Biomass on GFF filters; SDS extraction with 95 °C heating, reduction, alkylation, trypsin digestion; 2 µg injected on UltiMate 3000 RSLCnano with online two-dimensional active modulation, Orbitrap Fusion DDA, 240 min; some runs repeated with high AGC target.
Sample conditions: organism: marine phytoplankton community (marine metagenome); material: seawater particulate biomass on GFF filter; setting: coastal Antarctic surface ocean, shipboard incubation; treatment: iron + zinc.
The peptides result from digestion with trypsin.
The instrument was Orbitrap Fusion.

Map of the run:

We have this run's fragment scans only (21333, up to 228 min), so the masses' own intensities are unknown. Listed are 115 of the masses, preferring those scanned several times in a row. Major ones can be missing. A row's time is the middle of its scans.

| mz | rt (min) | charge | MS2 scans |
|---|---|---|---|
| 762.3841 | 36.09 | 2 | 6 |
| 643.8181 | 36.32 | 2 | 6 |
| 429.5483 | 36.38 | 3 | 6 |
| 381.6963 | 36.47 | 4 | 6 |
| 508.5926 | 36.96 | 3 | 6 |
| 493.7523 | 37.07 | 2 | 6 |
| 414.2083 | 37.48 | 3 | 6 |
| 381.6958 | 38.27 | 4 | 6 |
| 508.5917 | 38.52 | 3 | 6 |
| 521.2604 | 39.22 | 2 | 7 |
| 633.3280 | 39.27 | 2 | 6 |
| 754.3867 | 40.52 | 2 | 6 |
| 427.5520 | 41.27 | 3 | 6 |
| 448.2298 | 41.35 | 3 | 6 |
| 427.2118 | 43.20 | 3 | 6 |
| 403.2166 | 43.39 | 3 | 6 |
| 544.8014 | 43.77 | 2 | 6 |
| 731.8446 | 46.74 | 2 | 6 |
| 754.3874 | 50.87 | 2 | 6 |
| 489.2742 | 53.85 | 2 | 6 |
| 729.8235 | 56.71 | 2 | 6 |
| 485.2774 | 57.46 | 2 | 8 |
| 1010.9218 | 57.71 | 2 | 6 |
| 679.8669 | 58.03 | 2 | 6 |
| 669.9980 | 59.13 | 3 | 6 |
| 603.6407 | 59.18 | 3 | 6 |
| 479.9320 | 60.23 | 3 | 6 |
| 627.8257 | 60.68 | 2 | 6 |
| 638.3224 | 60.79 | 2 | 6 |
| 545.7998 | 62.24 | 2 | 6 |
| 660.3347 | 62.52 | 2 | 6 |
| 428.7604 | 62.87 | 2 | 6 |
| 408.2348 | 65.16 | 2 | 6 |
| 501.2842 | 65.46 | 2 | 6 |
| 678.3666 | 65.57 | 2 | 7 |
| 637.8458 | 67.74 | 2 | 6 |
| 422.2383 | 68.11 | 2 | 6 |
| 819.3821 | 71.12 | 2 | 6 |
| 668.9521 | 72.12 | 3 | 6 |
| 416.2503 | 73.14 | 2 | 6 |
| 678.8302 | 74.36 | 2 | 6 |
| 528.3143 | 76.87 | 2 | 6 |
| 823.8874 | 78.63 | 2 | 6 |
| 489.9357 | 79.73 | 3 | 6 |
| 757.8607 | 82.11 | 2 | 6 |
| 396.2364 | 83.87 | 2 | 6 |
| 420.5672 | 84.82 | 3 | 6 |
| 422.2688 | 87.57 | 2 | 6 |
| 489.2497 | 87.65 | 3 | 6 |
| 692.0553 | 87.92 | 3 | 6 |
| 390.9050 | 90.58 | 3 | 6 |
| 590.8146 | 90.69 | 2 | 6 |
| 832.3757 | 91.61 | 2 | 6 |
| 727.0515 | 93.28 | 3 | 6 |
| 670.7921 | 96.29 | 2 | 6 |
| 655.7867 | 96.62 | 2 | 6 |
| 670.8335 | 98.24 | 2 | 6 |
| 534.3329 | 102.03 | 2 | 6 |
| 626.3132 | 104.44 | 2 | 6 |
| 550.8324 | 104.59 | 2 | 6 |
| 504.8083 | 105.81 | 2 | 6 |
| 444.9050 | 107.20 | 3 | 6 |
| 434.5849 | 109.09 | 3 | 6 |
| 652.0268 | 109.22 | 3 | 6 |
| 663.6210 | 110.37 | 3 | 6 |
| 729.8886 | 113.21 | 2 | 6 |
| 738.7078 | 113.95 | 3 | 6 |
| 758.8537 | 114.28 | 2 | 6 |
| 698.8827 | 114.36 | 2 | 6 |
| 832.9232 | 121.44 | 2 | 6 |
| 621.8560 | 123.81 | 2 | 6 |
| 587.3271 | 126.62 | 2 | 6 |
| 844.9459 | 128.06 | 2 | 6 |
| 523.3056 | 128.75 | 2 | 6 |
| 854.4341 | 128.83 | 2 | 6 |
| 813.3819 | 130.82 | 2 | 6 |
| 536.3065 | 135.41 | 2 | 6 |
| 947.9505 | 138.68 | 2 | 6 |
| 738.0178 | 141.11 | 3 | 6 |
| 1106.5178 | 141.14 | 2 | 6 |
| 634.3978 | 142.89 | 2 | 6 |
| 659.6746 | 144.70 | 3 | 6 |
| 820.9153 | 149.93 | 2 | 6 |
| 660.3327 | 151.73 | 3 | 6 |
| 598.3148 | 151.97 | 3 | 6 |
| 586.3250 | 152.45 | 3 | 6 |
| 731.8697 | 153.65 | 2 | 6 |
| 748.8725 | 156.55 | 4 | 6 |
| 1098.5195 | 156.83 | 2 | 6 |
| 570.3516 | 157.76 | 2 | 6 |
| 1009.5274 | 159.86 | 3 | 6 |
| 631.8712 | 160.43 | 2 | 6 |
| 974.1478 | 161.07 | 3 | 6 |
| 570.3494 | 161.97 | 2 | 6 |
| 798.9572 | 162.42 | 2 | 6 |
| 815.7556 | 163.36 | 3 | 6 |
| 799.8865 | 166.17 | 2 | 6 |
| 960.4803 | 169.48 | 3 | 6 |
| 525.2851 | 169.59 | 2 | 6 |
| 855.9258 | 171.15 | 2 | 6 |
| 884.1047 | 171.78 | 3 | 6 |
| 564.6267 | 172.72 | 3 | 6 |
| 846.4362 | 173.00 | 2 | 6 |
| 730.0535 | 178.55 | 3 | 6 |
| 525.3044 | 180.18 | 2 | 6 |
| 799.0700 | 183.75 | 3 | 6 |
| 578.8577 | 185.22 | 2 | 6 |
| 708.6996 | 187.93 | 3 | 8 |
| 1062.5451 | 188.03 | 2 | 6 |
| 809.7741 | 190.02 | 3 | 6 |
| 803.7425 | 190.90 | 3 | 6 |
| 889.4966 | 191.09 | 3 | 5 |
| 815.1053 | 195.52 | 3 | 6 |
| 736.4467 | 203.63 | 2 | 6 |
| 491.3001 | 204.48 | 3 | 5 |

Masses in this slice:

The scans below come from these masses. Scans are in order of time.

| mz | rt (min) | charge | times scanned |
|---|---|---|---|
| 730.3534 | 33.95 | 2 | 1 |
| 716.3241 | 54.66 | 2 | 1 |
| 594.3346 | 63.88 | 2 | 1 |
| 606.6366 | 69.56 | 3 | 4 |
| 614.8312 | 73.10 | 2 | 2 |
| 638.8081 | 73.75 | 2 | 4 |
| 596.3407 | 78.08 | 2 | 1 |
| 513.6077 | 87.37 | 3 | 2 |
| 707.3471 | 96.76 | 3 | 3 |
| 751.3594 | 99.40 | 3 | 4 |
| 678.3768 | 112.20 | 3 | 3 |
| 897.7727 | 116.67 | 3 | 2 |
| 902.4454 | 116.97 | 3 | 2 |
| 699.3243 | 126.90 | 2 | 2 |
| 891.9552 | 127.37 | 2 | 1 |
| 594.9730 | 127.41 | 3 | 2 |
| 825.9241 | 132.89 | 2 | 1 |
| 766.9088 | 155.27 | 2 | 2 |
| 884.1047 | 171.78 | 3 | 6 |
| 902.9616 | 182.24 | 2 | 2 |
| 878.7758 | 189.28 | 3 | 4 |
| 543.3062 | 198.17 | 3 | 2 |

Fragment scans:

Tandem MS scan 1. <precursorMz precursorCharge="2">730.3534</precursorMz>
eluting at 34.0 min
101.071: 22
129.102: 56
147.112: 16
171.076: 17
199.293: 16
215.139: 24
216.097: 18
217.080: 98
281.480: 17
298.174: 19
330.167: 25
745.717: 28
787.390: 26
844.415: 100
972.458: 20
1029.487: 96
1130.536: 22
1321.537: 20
Best match: TDLTGGAGPNTQAEK
Estimated probability: 0.99
Marked peaks: 147.112 is y1; 787.390 is y7; 844.415 is y8; 972.458 is y10; 1029.487 is y11; 1130.536 is y12; 217.080 is b2; 330.167 is b3; 129.102 is y1-H2O; 215.139 is int(LT); 216.097 is int(NT); 101.071 is Q immonium

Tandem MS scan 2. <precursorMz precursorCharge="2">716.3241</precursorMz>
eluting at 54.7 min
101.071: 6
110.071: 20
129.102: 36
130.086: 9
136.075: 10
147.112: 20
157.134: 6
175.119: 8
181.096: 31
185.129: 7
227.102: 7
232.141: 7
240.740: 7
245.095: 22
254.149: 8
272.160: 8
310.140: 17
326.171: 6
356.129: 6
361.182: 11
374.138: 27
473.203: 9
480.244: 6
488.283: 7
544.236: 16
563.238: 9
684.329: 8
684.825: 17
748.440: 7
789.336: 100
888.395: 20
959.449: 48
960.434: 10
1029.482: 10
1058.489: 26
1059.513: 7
Best match: M(ox)PEVAVPESDEGR
Estimated probability: 0.99
Marked peaks: 175.119 is y1; 232.141 is y2; 361.182 is y3; 563.238 is y5; 789.336 is y7; 888.395 is y8; 959.449 is y9; 245.095 is b2; 374.138 is b3; 473.203 is b4; 544.236 is b5; 181.096 is b2-CH4SO; 310.140 is b3-CH4SO; 356.129 is b3-H2O; 480.244 is b5-CH4SO; 684.329 is precursor-CH4SO²⁺; 227.102 is int(PE); 326.171 is int(PEV)

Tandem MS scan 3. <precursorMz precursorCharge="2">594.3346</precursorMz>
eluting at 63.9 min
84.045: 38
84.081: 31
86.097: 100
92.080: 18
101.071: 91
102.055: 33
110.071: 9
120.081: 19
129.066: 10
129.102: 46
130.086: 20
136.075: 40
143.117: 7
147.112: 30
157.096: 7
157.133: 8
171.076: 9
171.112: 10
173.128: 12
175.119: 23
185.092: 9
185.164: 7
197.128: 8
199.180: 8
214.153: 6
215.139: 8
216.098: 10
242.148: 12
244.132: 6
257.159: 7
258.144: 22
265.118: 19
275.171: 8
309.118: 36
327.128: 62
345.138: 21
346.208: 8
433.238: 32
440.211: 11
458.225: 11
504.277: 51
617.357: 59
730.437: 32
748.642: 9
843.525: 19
Best match: ESQLIIASAQK
Estimated probability: 0.99
Marked peaks: 147.112 is y1; 275.171 is y2; 346.208 is y3; 433.238 is y4; 504.277 is y5; 617.357 is y6; 730.437 is y7; 843.525 is y8; 345.138 is b3; 458.225 is b4; 129.102 is y1-H2O; 130.086 is y1-NH3; 257.159 is y2-H2O; 258.144 is y2-NH3; 244.132 is y5-NH3²⁺; 327.128 is b3-H2O; 440.211 is b4-H2O; 102.055 is a1; 214.153 is int(QL-CO); 216.098 is int(SQ); 242.148 is int(QL); 84.045 is E-H2O immonium; 84.081 is K-NH3 immonium; 86.097 is L/I immonium; 101.071 is Q immonium

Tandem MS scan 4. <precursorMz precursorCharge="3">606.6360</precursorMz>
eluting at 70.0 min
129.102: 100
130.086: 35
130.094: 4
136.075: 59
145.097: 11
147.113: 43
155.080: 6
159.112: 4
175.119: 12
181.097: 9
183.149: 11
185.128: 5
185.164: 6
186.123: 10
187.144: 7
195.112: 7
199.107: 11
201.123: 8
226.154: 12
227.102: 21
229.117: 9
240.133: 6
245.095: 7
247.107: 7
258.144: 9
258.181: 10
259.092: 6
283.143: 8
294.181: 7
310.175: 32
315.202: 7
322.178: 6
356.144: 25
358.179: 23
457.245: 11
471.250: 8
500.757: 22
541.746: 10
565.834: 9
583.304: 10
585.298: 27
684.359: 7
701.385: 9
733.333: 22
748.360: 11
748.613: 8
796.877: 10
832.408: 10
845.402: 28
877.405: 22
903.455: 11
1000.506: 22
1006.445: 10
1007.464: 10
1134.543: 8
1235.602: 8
Best match: KPEEVTKEEYGAFYK
Estimated probability: 0.99
Marked peaks: 147.113 is y1; 310.175 is y2; 457.245 is y3; 585.298 is y5; 748.360 is y6; 877.405 is y7; 1006.445 is y8; 1134.543 is y9; 1235.602 is y10; 796.877 is y13²⁺; 845.402 is y14²⁺; 226.154 is b2; 583.304 is b5; 684.359 is b6; 471.250 is b8²⁺; 129.102 is y1-H2O; 130.086 is y1-NH3; 199.107 is int(PE-CO); 201.123 is int(VT); 227.102 is int(PE); 229.117 is int(EV); 240.133 is int(KE-H2O); 258.144 is int(KE); 259.092 is int(EE); 356.144 is int(PEE); 136.075 is Y immonium

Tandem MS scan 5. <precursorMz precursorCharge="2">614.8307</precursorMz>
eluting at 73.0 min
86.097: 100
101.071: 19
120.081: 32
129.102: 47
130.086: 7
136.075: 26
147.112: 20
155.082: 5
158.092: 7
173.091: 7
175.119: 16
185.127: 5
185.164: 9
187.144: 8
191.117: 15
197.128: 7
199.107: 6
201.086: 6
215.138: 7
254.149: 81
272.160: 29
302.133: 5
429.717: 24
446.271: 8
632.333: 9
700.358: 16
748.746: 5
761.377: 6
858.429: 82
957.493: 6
Best match: not identified

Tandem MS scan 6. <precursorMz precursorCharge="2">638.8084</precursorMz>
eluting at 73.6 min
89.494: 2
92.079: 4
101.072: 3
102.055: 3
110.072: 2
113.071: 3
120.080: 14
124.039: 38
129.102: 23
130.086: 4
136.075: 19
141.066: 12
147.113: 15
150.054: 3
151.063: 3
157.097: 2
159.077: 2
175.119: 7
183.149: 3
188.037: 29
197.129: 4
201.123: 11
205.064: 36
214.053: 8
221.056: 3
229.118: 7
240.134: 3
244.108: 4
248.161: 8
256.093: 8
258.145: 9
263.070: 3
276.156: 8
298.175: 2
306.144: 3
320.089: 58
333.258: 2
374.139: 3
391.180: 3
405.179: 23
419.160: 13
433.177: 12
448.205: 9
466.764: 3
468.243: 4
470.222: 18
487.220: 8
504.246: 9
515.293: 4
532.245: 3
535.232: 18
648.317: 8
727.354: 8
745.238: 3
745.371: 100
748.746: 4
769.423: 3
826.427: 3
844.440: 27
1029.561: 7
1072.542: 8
Best match: no peptide assigned

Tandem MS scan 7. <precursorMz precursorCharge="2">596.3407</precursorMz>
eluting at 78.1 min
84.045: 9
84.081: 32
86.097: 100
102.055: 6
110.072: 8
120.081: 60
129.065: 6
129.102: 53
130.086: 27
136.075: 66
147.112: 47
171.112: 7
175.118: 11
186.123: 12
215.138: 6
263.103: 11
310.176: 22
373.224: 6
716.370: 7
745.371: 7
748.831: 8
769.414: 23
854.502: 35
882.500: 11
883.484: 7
Best match: unknown

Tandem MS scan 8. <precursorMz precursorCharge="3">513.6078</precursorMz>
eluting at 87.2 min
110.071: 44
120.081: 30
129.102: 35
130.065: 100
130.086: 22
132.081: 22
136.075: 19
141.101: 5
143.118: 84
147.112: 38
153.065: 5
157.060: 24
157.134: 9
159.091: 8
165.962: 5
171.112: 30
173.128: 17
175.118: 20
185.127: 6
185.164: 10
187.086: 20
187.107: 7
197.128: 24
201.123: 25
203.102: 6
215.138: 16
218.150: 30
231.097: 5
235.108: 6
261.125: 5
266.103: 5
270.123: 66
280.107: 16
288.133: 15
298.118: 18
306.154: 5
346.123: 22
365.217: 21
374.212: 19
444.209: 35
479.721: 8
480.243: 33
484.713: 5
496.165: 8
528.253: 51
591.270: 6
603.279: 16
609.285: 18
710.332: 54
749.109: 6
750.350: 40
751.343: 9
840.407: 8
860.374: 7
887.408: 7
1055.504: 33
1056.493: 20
Best match: AVITVPAHFNDAQR
Estimated probability: 0.99
Marked peaks: 175.118 is y1; 374.212 is y3; 603.279 is y5; 750.350 is y6; 887.408 is y7; 444.209 is y7²⁺; 479.721 is y8²⁺; 1055.504 is y9; 528.253 is y9²⁺; 171.112 is b2; 143.118 is a2; 306.154 is int(PAH); 110.071 is H immonium; 120.081 is F immonium

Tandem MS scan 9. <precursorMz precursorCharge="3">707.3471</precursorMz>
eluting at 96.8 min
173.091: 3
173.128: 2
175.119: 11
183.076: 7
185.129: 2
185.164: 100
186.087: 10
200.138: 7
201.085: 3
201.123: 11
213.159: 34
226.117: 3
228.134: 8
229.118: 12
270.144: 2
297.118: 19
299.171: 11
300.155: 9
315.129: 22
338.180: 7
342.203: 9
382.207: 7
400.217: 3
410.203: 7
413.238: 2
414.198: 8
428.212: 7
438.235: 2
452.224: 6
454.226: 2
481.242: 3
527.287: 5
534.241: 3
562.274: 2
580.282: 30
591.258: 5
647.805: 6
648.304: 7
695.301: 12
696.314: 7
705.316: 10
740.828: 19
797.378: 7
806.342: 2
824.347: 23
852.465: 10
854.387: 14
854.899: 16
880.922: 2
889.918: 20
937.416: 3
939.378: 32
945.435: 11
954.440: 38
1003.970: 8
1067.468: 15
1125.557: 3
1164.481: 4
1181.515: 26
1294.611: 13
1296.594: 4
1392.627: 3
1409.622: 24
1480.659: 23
Best match: unassigned

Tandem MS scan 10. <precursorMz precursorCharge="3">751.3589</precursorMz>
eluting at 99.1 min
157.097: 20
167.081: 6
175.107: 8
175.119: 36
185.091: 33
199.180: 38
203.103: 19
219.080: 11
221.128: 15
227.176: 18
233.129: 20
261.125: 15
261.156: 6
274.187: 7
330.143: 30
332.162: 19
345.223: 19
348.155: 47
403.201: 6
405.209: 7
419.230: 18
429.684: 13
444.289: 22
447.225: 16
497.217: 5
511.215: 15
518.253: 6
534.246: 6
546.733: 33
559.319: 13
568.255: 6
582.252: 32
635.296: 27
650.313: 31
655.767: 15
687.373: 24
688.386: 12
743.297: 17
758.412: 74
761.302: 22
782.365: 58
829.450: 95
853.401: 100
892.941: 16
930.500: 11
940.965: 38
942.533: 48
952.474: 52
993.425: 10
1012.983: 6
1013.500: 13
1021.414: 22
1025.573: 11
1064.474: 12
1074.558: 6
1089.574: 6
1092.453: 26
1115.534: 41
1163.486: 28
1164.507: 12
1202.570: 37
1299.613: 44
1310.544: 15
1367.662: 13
Best match: none found

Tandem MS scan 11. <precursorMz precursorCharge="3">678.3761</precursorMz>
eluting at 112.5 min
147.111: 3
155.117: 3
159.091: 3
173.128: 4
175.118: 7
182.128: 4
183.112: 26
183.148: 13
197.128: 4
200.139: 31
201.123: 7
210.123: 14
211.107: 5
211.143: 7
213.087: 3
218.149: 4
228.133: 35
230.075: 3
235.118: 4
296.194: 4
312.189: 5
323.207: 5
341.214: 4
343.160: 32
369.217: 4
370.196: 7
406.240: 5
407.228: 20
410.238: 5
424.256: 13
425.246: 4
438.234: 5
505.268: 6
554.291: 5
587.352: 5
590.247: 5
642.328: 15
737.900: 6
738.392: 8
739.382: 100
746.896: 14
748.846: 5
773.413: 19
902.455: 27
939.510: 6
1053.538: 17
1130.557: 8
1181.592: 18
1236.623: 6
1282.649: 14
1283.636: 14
Best match: QVITVPLTGANSIPHATTGR
Estimated probability: 0.99
Marked peaks: 175.118 is y1; 505.268 is y5; 642.328 is y6; 739.382 is y7; 370.196 is y7²⁺; 939.510 is y9; 1053.538 is y10; 1181.592 is y12; 1282.649 is y13; 746.896 is y15²⁺; 228.133 is b2; 341.214 is b3; 554.291 is y11-NH3²⁺; 737.900 is y15-H2O²⁺; 738.392 is y15-NH3²⁺; 210.123 is b2-H2O; 211.107 is b2-NH3; 323.207 is b3-H2O; 424.256 is b4-H2O; 425.246 is b4-NH3; 200.139 is a2; 173.128 is int(TV-CO); 183.112 is int(TV-H2O); 183.148 is int(PL-CO); 197.128 is int(VP); 201.123 is int(TV); 211.143 is int(PL); 235.118 is int(PH); 312.189 is int(PLT)

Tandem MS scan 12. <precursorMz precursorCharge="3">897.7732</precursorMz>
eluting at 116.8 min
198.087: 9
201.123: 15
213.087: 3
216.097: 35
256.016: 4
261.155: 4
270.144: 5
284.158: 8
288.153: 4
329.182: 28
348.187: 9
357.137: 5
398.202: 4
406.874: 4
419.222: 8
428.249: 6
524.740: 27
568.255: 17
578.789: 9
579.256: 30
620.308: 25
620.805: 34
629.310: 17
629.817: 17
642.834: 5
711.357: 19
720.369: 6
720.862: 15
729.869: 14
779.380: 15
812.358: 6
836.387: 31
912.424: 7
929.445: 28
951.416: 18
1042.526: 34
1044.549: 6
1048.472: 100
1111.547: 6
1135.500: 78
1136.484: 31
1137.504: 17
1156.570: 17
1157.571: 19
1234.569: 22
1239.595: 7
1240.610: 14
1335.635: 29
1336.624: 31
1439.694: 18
Best match: TNLVGHSGYLNTVTVSPDGSLC(cam)ASGGK
Estimated probability: 0.99
Marked peaks: 261.155 is y3; 348.187 is y4; 419.222 is y5; 579.256 is y6; 836.387 is y9; 951.416 is y10; 1048.472 is y11; 524.740 is y11²⁺; 1135.500 is y12; 568.255 is y12²⁺; 1234.569 is y13; 216.097 is b2; 329.182 is b3; 428.249 is b4; 929.445 is b9; 1042.526 is b10; 1156.570 is b11; 578.789 is b11²⁺; 629.310 is b12²⁺; 198.087 is b2-H2O; 912.424 is b9-NH3; 1239.595 is b12-H2O; 620.308 is b12-H2O²⁺; 620.805 is b12-NH3²⁺; 720.369 is b14-H2O²⁺; 720.862 is b14-NH3²⁺; 201.123 is int(TV); 213.087 is int(PD); 270.144 is int(TVS-H2O); 284.158 is int(VSP); 288.153 is int(TVS); 357.137 is int(SPDG); 629.817 is b12²⁺ isotope; 1157.571 is b11 isotope

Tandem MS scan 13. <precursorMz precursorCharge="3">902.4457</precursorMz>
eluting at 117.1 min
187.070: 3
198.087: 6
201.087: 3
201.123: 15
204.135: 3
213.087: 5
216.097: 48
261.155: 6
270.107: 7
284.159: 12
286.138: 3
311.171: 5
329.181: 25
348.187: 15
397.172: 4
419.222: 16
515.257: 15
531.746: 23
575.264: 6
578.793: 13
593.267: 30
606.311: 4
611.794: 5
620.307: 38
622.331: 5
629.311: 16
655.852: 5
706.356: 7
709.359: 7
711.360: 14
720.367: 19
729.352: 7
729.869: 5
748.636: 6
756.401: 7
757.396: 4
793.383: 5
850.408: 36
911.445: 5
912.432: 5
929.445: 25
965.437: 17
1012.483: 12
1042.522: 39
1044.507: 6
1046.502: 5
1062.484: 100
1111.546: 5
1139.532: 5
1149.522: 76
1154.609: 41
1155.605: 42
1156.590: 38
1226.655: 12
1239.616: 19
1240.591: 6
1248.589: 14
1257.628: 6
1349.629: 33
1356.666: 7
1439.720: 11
Against scan 12, the neutral mass is about 14.02 Da heavier. Shared peaks include that scan's b9, b10, b11, b11²⁺, b12²⁺, y3, y4 and y5. Shifted by that mass, divided by the ion's charge: that scan's y6 to 593.267, y9 to 850.408, y10 to 965.437, y11 to 1062.484, y11²⁺ to 531.746.
Best match: TNLVGHSGYLNTVTVSPDGSLC(pam)ASGGK
Estimated probability: 0.90
Marked peaks: 204.135 is y2; 261.155 is y3; 348.187 is y4; 419.222 is y5; 593.267 is y6; 706.356 is y7; 793.383 is y8; 850.408 is y9; 965.437 is y10; 1062.484 is y11; 531.746 is y11²⁺; 1149.522 is y12; 575.264 is y12²⁺; 1248.589 is y13; 1349.629 is y14; 1139.532 is y23²⁺; 216.097 is b2; 329.181 is b3; 622.331 is b6; 709.359 is b7; 929.445 is b9; 1042.522 is b10; 1156.590 is b11; 578.793 is b11²⁺; 1257.628 is b12; 629.311 is b12²⁺; 1356.666 is b13; 198.087 is b2-H2O; 311.171 is b3-H2O; 911.445 is b9-H2O; 912.432 is b9-NH3; 1239.616 is b12-H2O; 1240.591 is b12-NH3; 620.307 is b12-H2O²⁺; 1439.720 is b14-H2O; 720.367 is b14-H2O²⁺; 201.123 is int(TV); 213.087 is int(PD); 270.107 is int(PDG); 284.159 is int(VSP)

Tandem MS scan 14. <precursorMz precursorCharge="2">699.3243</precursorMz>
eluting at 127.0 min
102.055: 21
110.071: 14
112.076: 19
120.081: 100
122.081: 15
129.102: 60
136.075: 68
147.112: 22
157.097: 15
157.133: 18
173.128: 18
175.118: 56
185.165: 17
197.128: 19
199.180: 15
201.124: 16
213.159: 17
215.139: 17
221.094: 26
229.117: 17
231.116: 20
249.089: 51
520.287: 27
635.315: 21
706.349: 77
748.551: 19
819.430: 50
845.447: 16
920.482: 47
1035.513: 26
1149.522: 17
Best match: M(ox)TNDTIADMLTR
Estimated probability: 0.99
Marked peaks: 175.118 is y1; 520.287 is y4; 635.315 is y5; 706.349 is y6; 819.430 is y7; 920.482 is y8; 1035.513 is y9; 249.089 is b2; 221.094 is a2; 197.128 is int(TI-H2O); 215.139 is int(TI)

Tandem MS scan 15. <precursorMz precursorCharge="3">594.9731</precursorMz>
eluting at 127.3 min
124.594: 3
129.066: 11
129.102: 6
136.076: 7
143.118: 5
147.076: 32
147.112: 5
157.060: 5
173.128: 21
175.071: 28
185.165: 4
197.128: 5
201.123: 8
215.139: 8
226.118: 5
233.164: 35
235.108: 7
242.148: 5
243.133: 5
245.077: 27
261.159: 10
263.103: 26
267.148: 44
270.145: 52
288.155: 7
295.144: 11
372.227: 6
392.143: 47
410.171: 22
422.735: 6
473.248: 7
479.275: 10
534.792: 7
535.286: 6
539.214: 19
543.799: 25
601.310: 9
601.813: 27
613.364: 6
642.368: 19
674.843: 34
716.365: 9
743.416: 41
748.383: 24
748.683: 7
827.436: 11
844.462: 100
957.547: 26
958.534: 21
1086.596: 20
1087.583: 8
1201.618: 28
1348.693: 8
Best match: SSLFFDEITTNRPQK
Estimated probability: 0.99
Marked peaks: 147.112 is y1; 372.227 is y3; 642.368 is y5; 743.416 is y6; 844.462 is y7; 422.735 is y7²⁺; 957.547 is y8; 479.275 is y8²⁺; 1086.596 is y9; 543.799 is y9²⁺; 1201.618 is y10; 601.310 is y10²⁺; 1348.693 is y11; 674.843 is y11²⁺; 748.383 is y12²⁺; 175.071 is b2; 288.155 is b3; 129.102 is y1-H2O; 827.436 is y7-NH3; 534.792 is y9-H2O²⁺; 535.286 is y9-NH3²⁺; 157.060 is b2-H2O; 270.145 is b3-H2O; 147.076 is a2; 173.128 is int(SL-CO); 197.128 is int(IT-H2O); 201.123 is int(SL); 215.139 is int(IT); 226.118 is int(PQ); 233.164 is int(LF-CO); 235.108 is int(FD-CO); 243.133 is int(EI); 245.077 is int(DE); 261.159 is int(LF); 263.103 is int(FD); 267.148 is int(FF-CO); 295.144 is int(FF); 392.143 is int(FDE); 410.171 is int(FFD); 473.248 is int(TTNR); 539.214 is int(FFDE)

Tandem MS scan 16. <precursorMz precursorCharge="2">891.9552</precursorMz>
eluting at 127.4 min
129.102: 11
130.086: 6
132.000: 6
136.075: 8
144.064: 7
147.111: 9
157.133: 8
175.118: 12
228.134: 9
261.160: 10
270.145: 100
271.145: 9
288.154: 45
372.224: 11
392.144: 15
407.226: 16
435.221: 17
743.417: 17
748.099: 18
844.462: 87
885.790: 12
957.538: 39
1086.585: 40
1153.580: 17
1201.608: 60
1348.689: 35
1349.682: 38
The same neutral mass as scan 15, in a different charge state and at about the same time. The peaks in common include scan 15's y1, y3, y6, y7, y8, y9, y10 and y11.
Best match: SSLFFDEITTNRPQK
Estimated probability: 0.99
Marked peaks: 147.111 is y1; 372.224 is y3; 743.417 is y6; 844.462 is y7; 957.538 is y8; 1086.585 is y9; 1201.608 is y10; 1348.689 is y11; 288.154 is b3; 435.221 is b4; 129.102 is y1-H2O; 130.086 is y1-NH3; 270.145 is b3-H2O; 407.226 is a4; 261.160 is int(LF); 392.144 is int(FDE); 1349.682 is y11 isotope

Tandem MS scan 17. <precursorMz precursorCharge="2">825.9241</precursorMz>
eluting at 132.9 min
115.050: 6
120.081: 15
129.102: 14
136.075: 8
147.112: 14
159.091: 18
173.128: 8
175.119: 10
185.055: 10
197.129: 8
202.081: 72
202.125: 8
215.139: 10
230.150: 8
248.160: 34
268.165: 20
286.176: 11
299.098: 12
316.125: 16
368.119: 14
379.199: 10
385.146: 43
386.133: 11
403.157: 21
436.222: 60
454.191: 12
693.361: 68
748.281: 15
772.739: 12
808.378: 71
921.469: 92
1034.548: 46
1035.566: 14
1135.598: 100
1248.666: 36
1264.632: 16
Best match: SNNSLTIIDSGIGMTK
Estimated probability: 0.99
Marked peaks: 147.112 is y1; 248.160 is y2; 379.199 is y3; 436.222 is y4; 693.361 is y7; 808.378 is y8; 921.469 is y9; 1034.548 is y10; 1135.598 is y11; 1248.666 is y12; 202.081 is b2; 316.125 is b3; 403.157 is b4; 129.102 is y1-H2O; 230.150 is y2-H2O; 185.055 is b2-NH3; 299.098 is b3-NH3; 385.146 is b4-H2O; 386.133 is b4-NH3; 197.129 is int(LT-H2O); 215.139 is int(LT)

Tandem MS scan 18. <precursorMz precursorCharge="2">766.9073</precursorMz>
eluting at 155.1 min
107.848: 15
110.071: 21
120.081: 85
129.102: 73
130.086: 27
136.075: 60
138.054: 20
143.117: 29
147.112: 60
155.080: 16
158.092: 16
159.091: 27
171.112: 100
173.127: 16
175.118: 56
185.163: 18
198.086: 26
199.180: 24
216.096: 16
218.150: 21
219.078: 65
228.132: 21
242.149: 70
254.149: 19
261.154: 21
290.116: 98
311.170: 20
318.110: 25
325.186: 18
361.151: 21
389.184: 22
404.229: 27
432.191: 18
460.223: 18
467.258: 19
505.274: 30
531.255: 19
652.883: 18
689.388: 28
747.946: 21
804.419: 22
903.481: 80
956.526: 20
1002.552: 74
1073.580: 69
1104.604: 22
Best match: VAAM(ox)AAVVDLATWAK
Estimated probability: 0.99
Marked peaks: 147.112 is y1; 218.150 is y2; 404.229 is y3; 505.274 is y4; 689.388 is y6; 804.419 is y7; 903.481 is y8; 1002.552 is y9; 1073.580 is y10; 171.112 is b2; 242.149 is b3; 389.184 is b4; 460.223 is b5; 531.255 is b6; 129.102 is y1-H2O; 130.086 is y1-NH3; 325.186 is b4-CH4SO; 467.258 is b6-CH4SO; 143.117 is a2; 219.078 is int(AM(ox)); 290.116 is int(AAM(ox)); 361.151 is int(AAM(ox)A); 159.091 is W immonium

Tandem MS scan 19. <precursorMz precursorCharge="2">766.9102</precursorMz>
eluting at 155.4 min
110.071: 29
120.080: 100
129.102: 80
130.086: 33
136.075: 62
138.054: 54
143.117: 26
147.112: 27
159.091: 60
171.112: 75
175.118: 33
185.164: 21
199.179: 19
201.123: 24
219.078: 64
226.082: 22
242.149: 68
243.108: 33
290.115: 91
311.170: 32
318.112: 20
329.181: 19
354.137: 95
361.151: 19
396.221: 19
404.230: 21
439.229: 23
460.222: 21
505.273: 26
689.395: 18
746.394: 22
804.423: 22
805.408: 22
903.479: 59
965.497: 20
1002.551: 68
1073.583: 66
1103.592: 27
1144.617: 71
The same precursor as scan 18 and at about the same time. Recurring here: scan 18's y1, y3, y4, y6, y7, y8, y9 and y10.
Best match: VAAM(ox)AAVVDLATWAK
Estimated probability: 0.99
Marked peaks: 147.112 is y1; 404.230 is y3; 505.273 is y4; 689.395 is y6; 804.423 is y7; 903.479 is y8; 1002.551 is y9; 1073.583 is y10; 1144.617 is y11; 171.112 is b2; 242.149 is b3; 460.222 is b5; 129.102 is y1-H2O; 130.086 is y1-NH3; 201.123 is y2-NH3; 396.221 is b5-CH4SO; 143.117 is a2; 219.078 is int(AM(ox)); 290.115 is int(AAM(ox)); 361.151 is int(AAM(ox)A); 159.091 is W immonium

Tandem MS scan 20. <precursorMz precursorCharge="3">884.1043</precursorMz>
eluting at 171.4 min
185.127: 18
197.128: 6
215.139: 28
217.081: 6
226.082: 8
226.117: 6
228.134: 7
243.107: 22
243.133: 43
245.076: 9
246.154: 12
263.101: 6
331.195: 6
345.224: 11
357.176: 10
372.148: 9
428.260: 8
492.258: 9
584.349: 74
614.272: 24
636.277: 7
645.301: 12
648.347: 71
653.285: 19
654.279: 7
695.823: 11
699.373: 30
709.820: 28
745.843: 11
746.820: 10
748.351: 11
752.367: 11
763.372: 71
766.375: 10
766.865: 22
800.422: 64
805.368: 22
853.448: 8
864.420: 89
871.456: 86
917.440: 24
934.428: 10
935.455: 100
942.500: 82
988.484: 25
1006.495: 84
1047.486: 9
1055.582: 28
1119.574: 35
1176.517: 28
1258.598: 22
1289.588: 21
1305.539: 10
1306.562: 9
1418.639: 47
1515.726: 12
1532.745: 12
Best match: IENQEGLDKFDEILAATDGVM(ox)VAR
Estimated probability: 0.99
Marked peaks: 246.154 is y2; 345.224 is y3; 492.258 is y4; 648.347 is y6; 763.372 is y7; 864.420 is y8; 935.455 is y9; 1006.495 is y10; 1119.574 is y11; 243.133 is b2; 357.176 is b3; 614.272 is b5; 1289.588 is b11; 645.301 is b11²⁺; 1418.639 is b12; 709.820 is b12²⁺; 428.260 is y4-CH4SO; 584.349 is y6-CH4SO; 699.373 is y7-CH4SO; 800.422 is y8-CH4SO; 871.456 is y9-CH4SO; 917.440 is y9-H2O; 942.500 is y10-CH4SO; 988.484 is y10-H2O; 1055.582 is y11-CH4SO; 653.285 is b6-H2O; 654.279 is b6-NH3; 215.139 is a2; 185.127 is int(LA); 217.081 is int(TD); 243.107 is int(NQ); 245.076 is int(DE); 263.101 is int(FD); 372.148 is int(ENQ)

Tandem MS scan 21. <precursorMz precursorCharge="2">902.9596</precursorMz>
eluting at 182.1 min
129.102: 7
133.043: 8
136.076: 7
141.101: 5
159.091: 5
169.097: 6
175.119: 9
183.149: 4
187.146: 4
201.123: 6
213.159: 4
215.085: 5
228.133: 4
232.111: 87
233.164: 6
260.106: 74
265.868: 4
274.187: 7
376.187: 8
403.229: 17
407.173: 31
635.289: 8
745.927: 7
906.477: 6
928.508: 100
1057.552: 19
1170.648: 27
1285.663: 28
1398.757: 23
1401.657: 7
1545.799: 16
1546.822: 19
Best match: C(cam)VFLDLEPTVIDEVR
Estimated probability: 0.99
Marked peaks: 175.119 is y1; 274.187 is y2; 403.229 is y3; 928.508 is y8; 1057.552 is y9; 1170.648 is y10; 1285.663 is y11; 1398.757 is y12; 1545.799 is y13; 260.106 is b2; 407.173 is b3; 635.289 is b5; 133.043 is a1; 232.111 is a2; 201.123 is int(TV); 213.159 is int(VI); 376.187 is int(FLD)

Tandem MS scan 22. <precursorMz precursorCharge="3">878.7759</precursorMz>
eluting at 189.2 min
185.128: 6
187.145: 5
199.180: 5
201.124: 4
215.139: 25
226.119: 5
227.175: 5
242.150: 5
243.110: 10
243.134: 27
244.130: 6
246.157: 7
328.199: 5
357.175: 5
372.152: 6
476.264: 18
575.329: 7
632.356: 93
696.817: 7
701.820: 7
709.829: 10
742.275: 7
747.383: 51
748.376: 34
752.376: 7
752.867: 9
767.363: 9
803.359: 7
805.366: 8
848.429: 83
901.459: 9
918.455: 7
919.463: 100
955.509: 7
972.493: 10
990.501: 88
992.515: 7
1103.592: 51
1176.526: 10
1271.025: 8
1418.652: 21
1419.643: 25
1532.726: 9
Against scan 20, this peptide measures about 15.99 Da lighter. Recurring here: that scan's b2, b3, b12, b12²⁺ and y2. Moved by the same mass: scan 20's y4 to 476.264, y6 to 632.356, y7 to 747.383, y8 to 848.429, y9 to 919.463.
Best match: IENQEGLDKFDEILAATDGVMVAR
Estimated probability: 0.99
Marked peaks: 246.157 is y2; 476.264 is y4; 575.329 is y5; 632.356 is y6; 747.383 is y7; 848.429 is y8; 919.463 is y9; 990.501 is y10; 1103.592 is y11; 243.134 is b2; 357.175 is b3; 1418.652 is b12; 709.829 is b12²⁺; 328.199 is y3-NH3; 901.459 is y9-H2O; 972.493 is y10-H2O; 767.363 is b7-NH3; 215.139 is a2; 185.128 is int(LA); 199.180 is int(IL-CO); 227.175 is int(IL); 243.110 is int(NQ); 244.130 is int(DK); 372.152 is int(ENQ); 1419.643 is b12 isotope

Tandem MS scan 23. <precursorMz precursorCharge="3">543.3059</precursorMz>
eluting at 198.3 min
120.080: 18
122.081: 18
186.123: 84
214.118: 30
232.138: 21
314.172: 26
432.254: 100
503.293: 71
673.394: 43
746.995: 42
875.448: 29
Best match: NVAELLISDGLATVGR
Estimated probability: 0.90
Marked peaks: 232.138 is y2; 432.254 is y4; 503.293 is y5; 673.394 is y7; 875.448 is y9; 214.118 is b2; 186.123 is a2; 314.172 is int(AEL)

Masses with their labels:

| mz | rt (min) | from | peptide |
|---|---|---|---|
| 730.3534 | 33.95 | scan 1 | TDLTGGAGPNTQAEK |
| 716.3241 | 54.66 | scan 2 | M(ox)PEVAVPESDEGR |
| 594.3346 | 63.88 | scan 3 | ESQLIIASAQK |
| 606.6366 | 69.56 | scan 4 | KPEEVTKEEYGAFYK |
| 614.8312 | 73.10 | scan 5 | unlabelled |
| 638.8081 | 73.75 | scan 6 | unlabelled |
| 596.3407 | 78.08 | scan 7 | unlabelled |
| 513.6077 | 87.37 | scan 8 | AVITVPAHFNDAQR |
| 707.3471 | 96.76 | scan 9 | unlabelled |
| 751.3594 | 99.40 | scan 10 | unlabelled |
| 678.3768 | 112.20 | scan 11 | QVITVPLTGANSIPHATTGR |
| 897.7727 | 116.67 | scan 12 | TNLVGHSGYLNTVTVSPDGSLC(cam)ASGGK |
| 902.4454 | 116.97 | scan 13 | TNLVGHSGYLNTVTVSPDGSLC(pam)ASGGK |
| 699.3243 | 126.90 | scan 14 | M(ox)TNDTIADMLTR |
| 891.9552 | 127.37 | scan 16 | SSLFFDEITTNRPQK |
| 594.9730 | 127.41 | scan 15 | SSLFFDEITTNRPQK |
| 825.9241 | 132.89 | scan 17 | SNNSLTIIDSGIGMTK |
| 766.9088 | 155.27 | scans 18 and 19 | VAAM(ox)AAVVDLATWAK |
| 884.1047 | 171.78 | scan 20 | IENQEGLDKFDEILAATDGVM(ox)VAR |
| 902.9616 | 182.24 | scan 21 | C(cam)VFLDLEPTVIDEVR |
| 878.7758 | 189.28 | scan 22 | IENQEGLDKFDEILAATDGVMVAR |
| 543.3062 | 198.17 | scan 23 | NVAELLISDGLATVGR |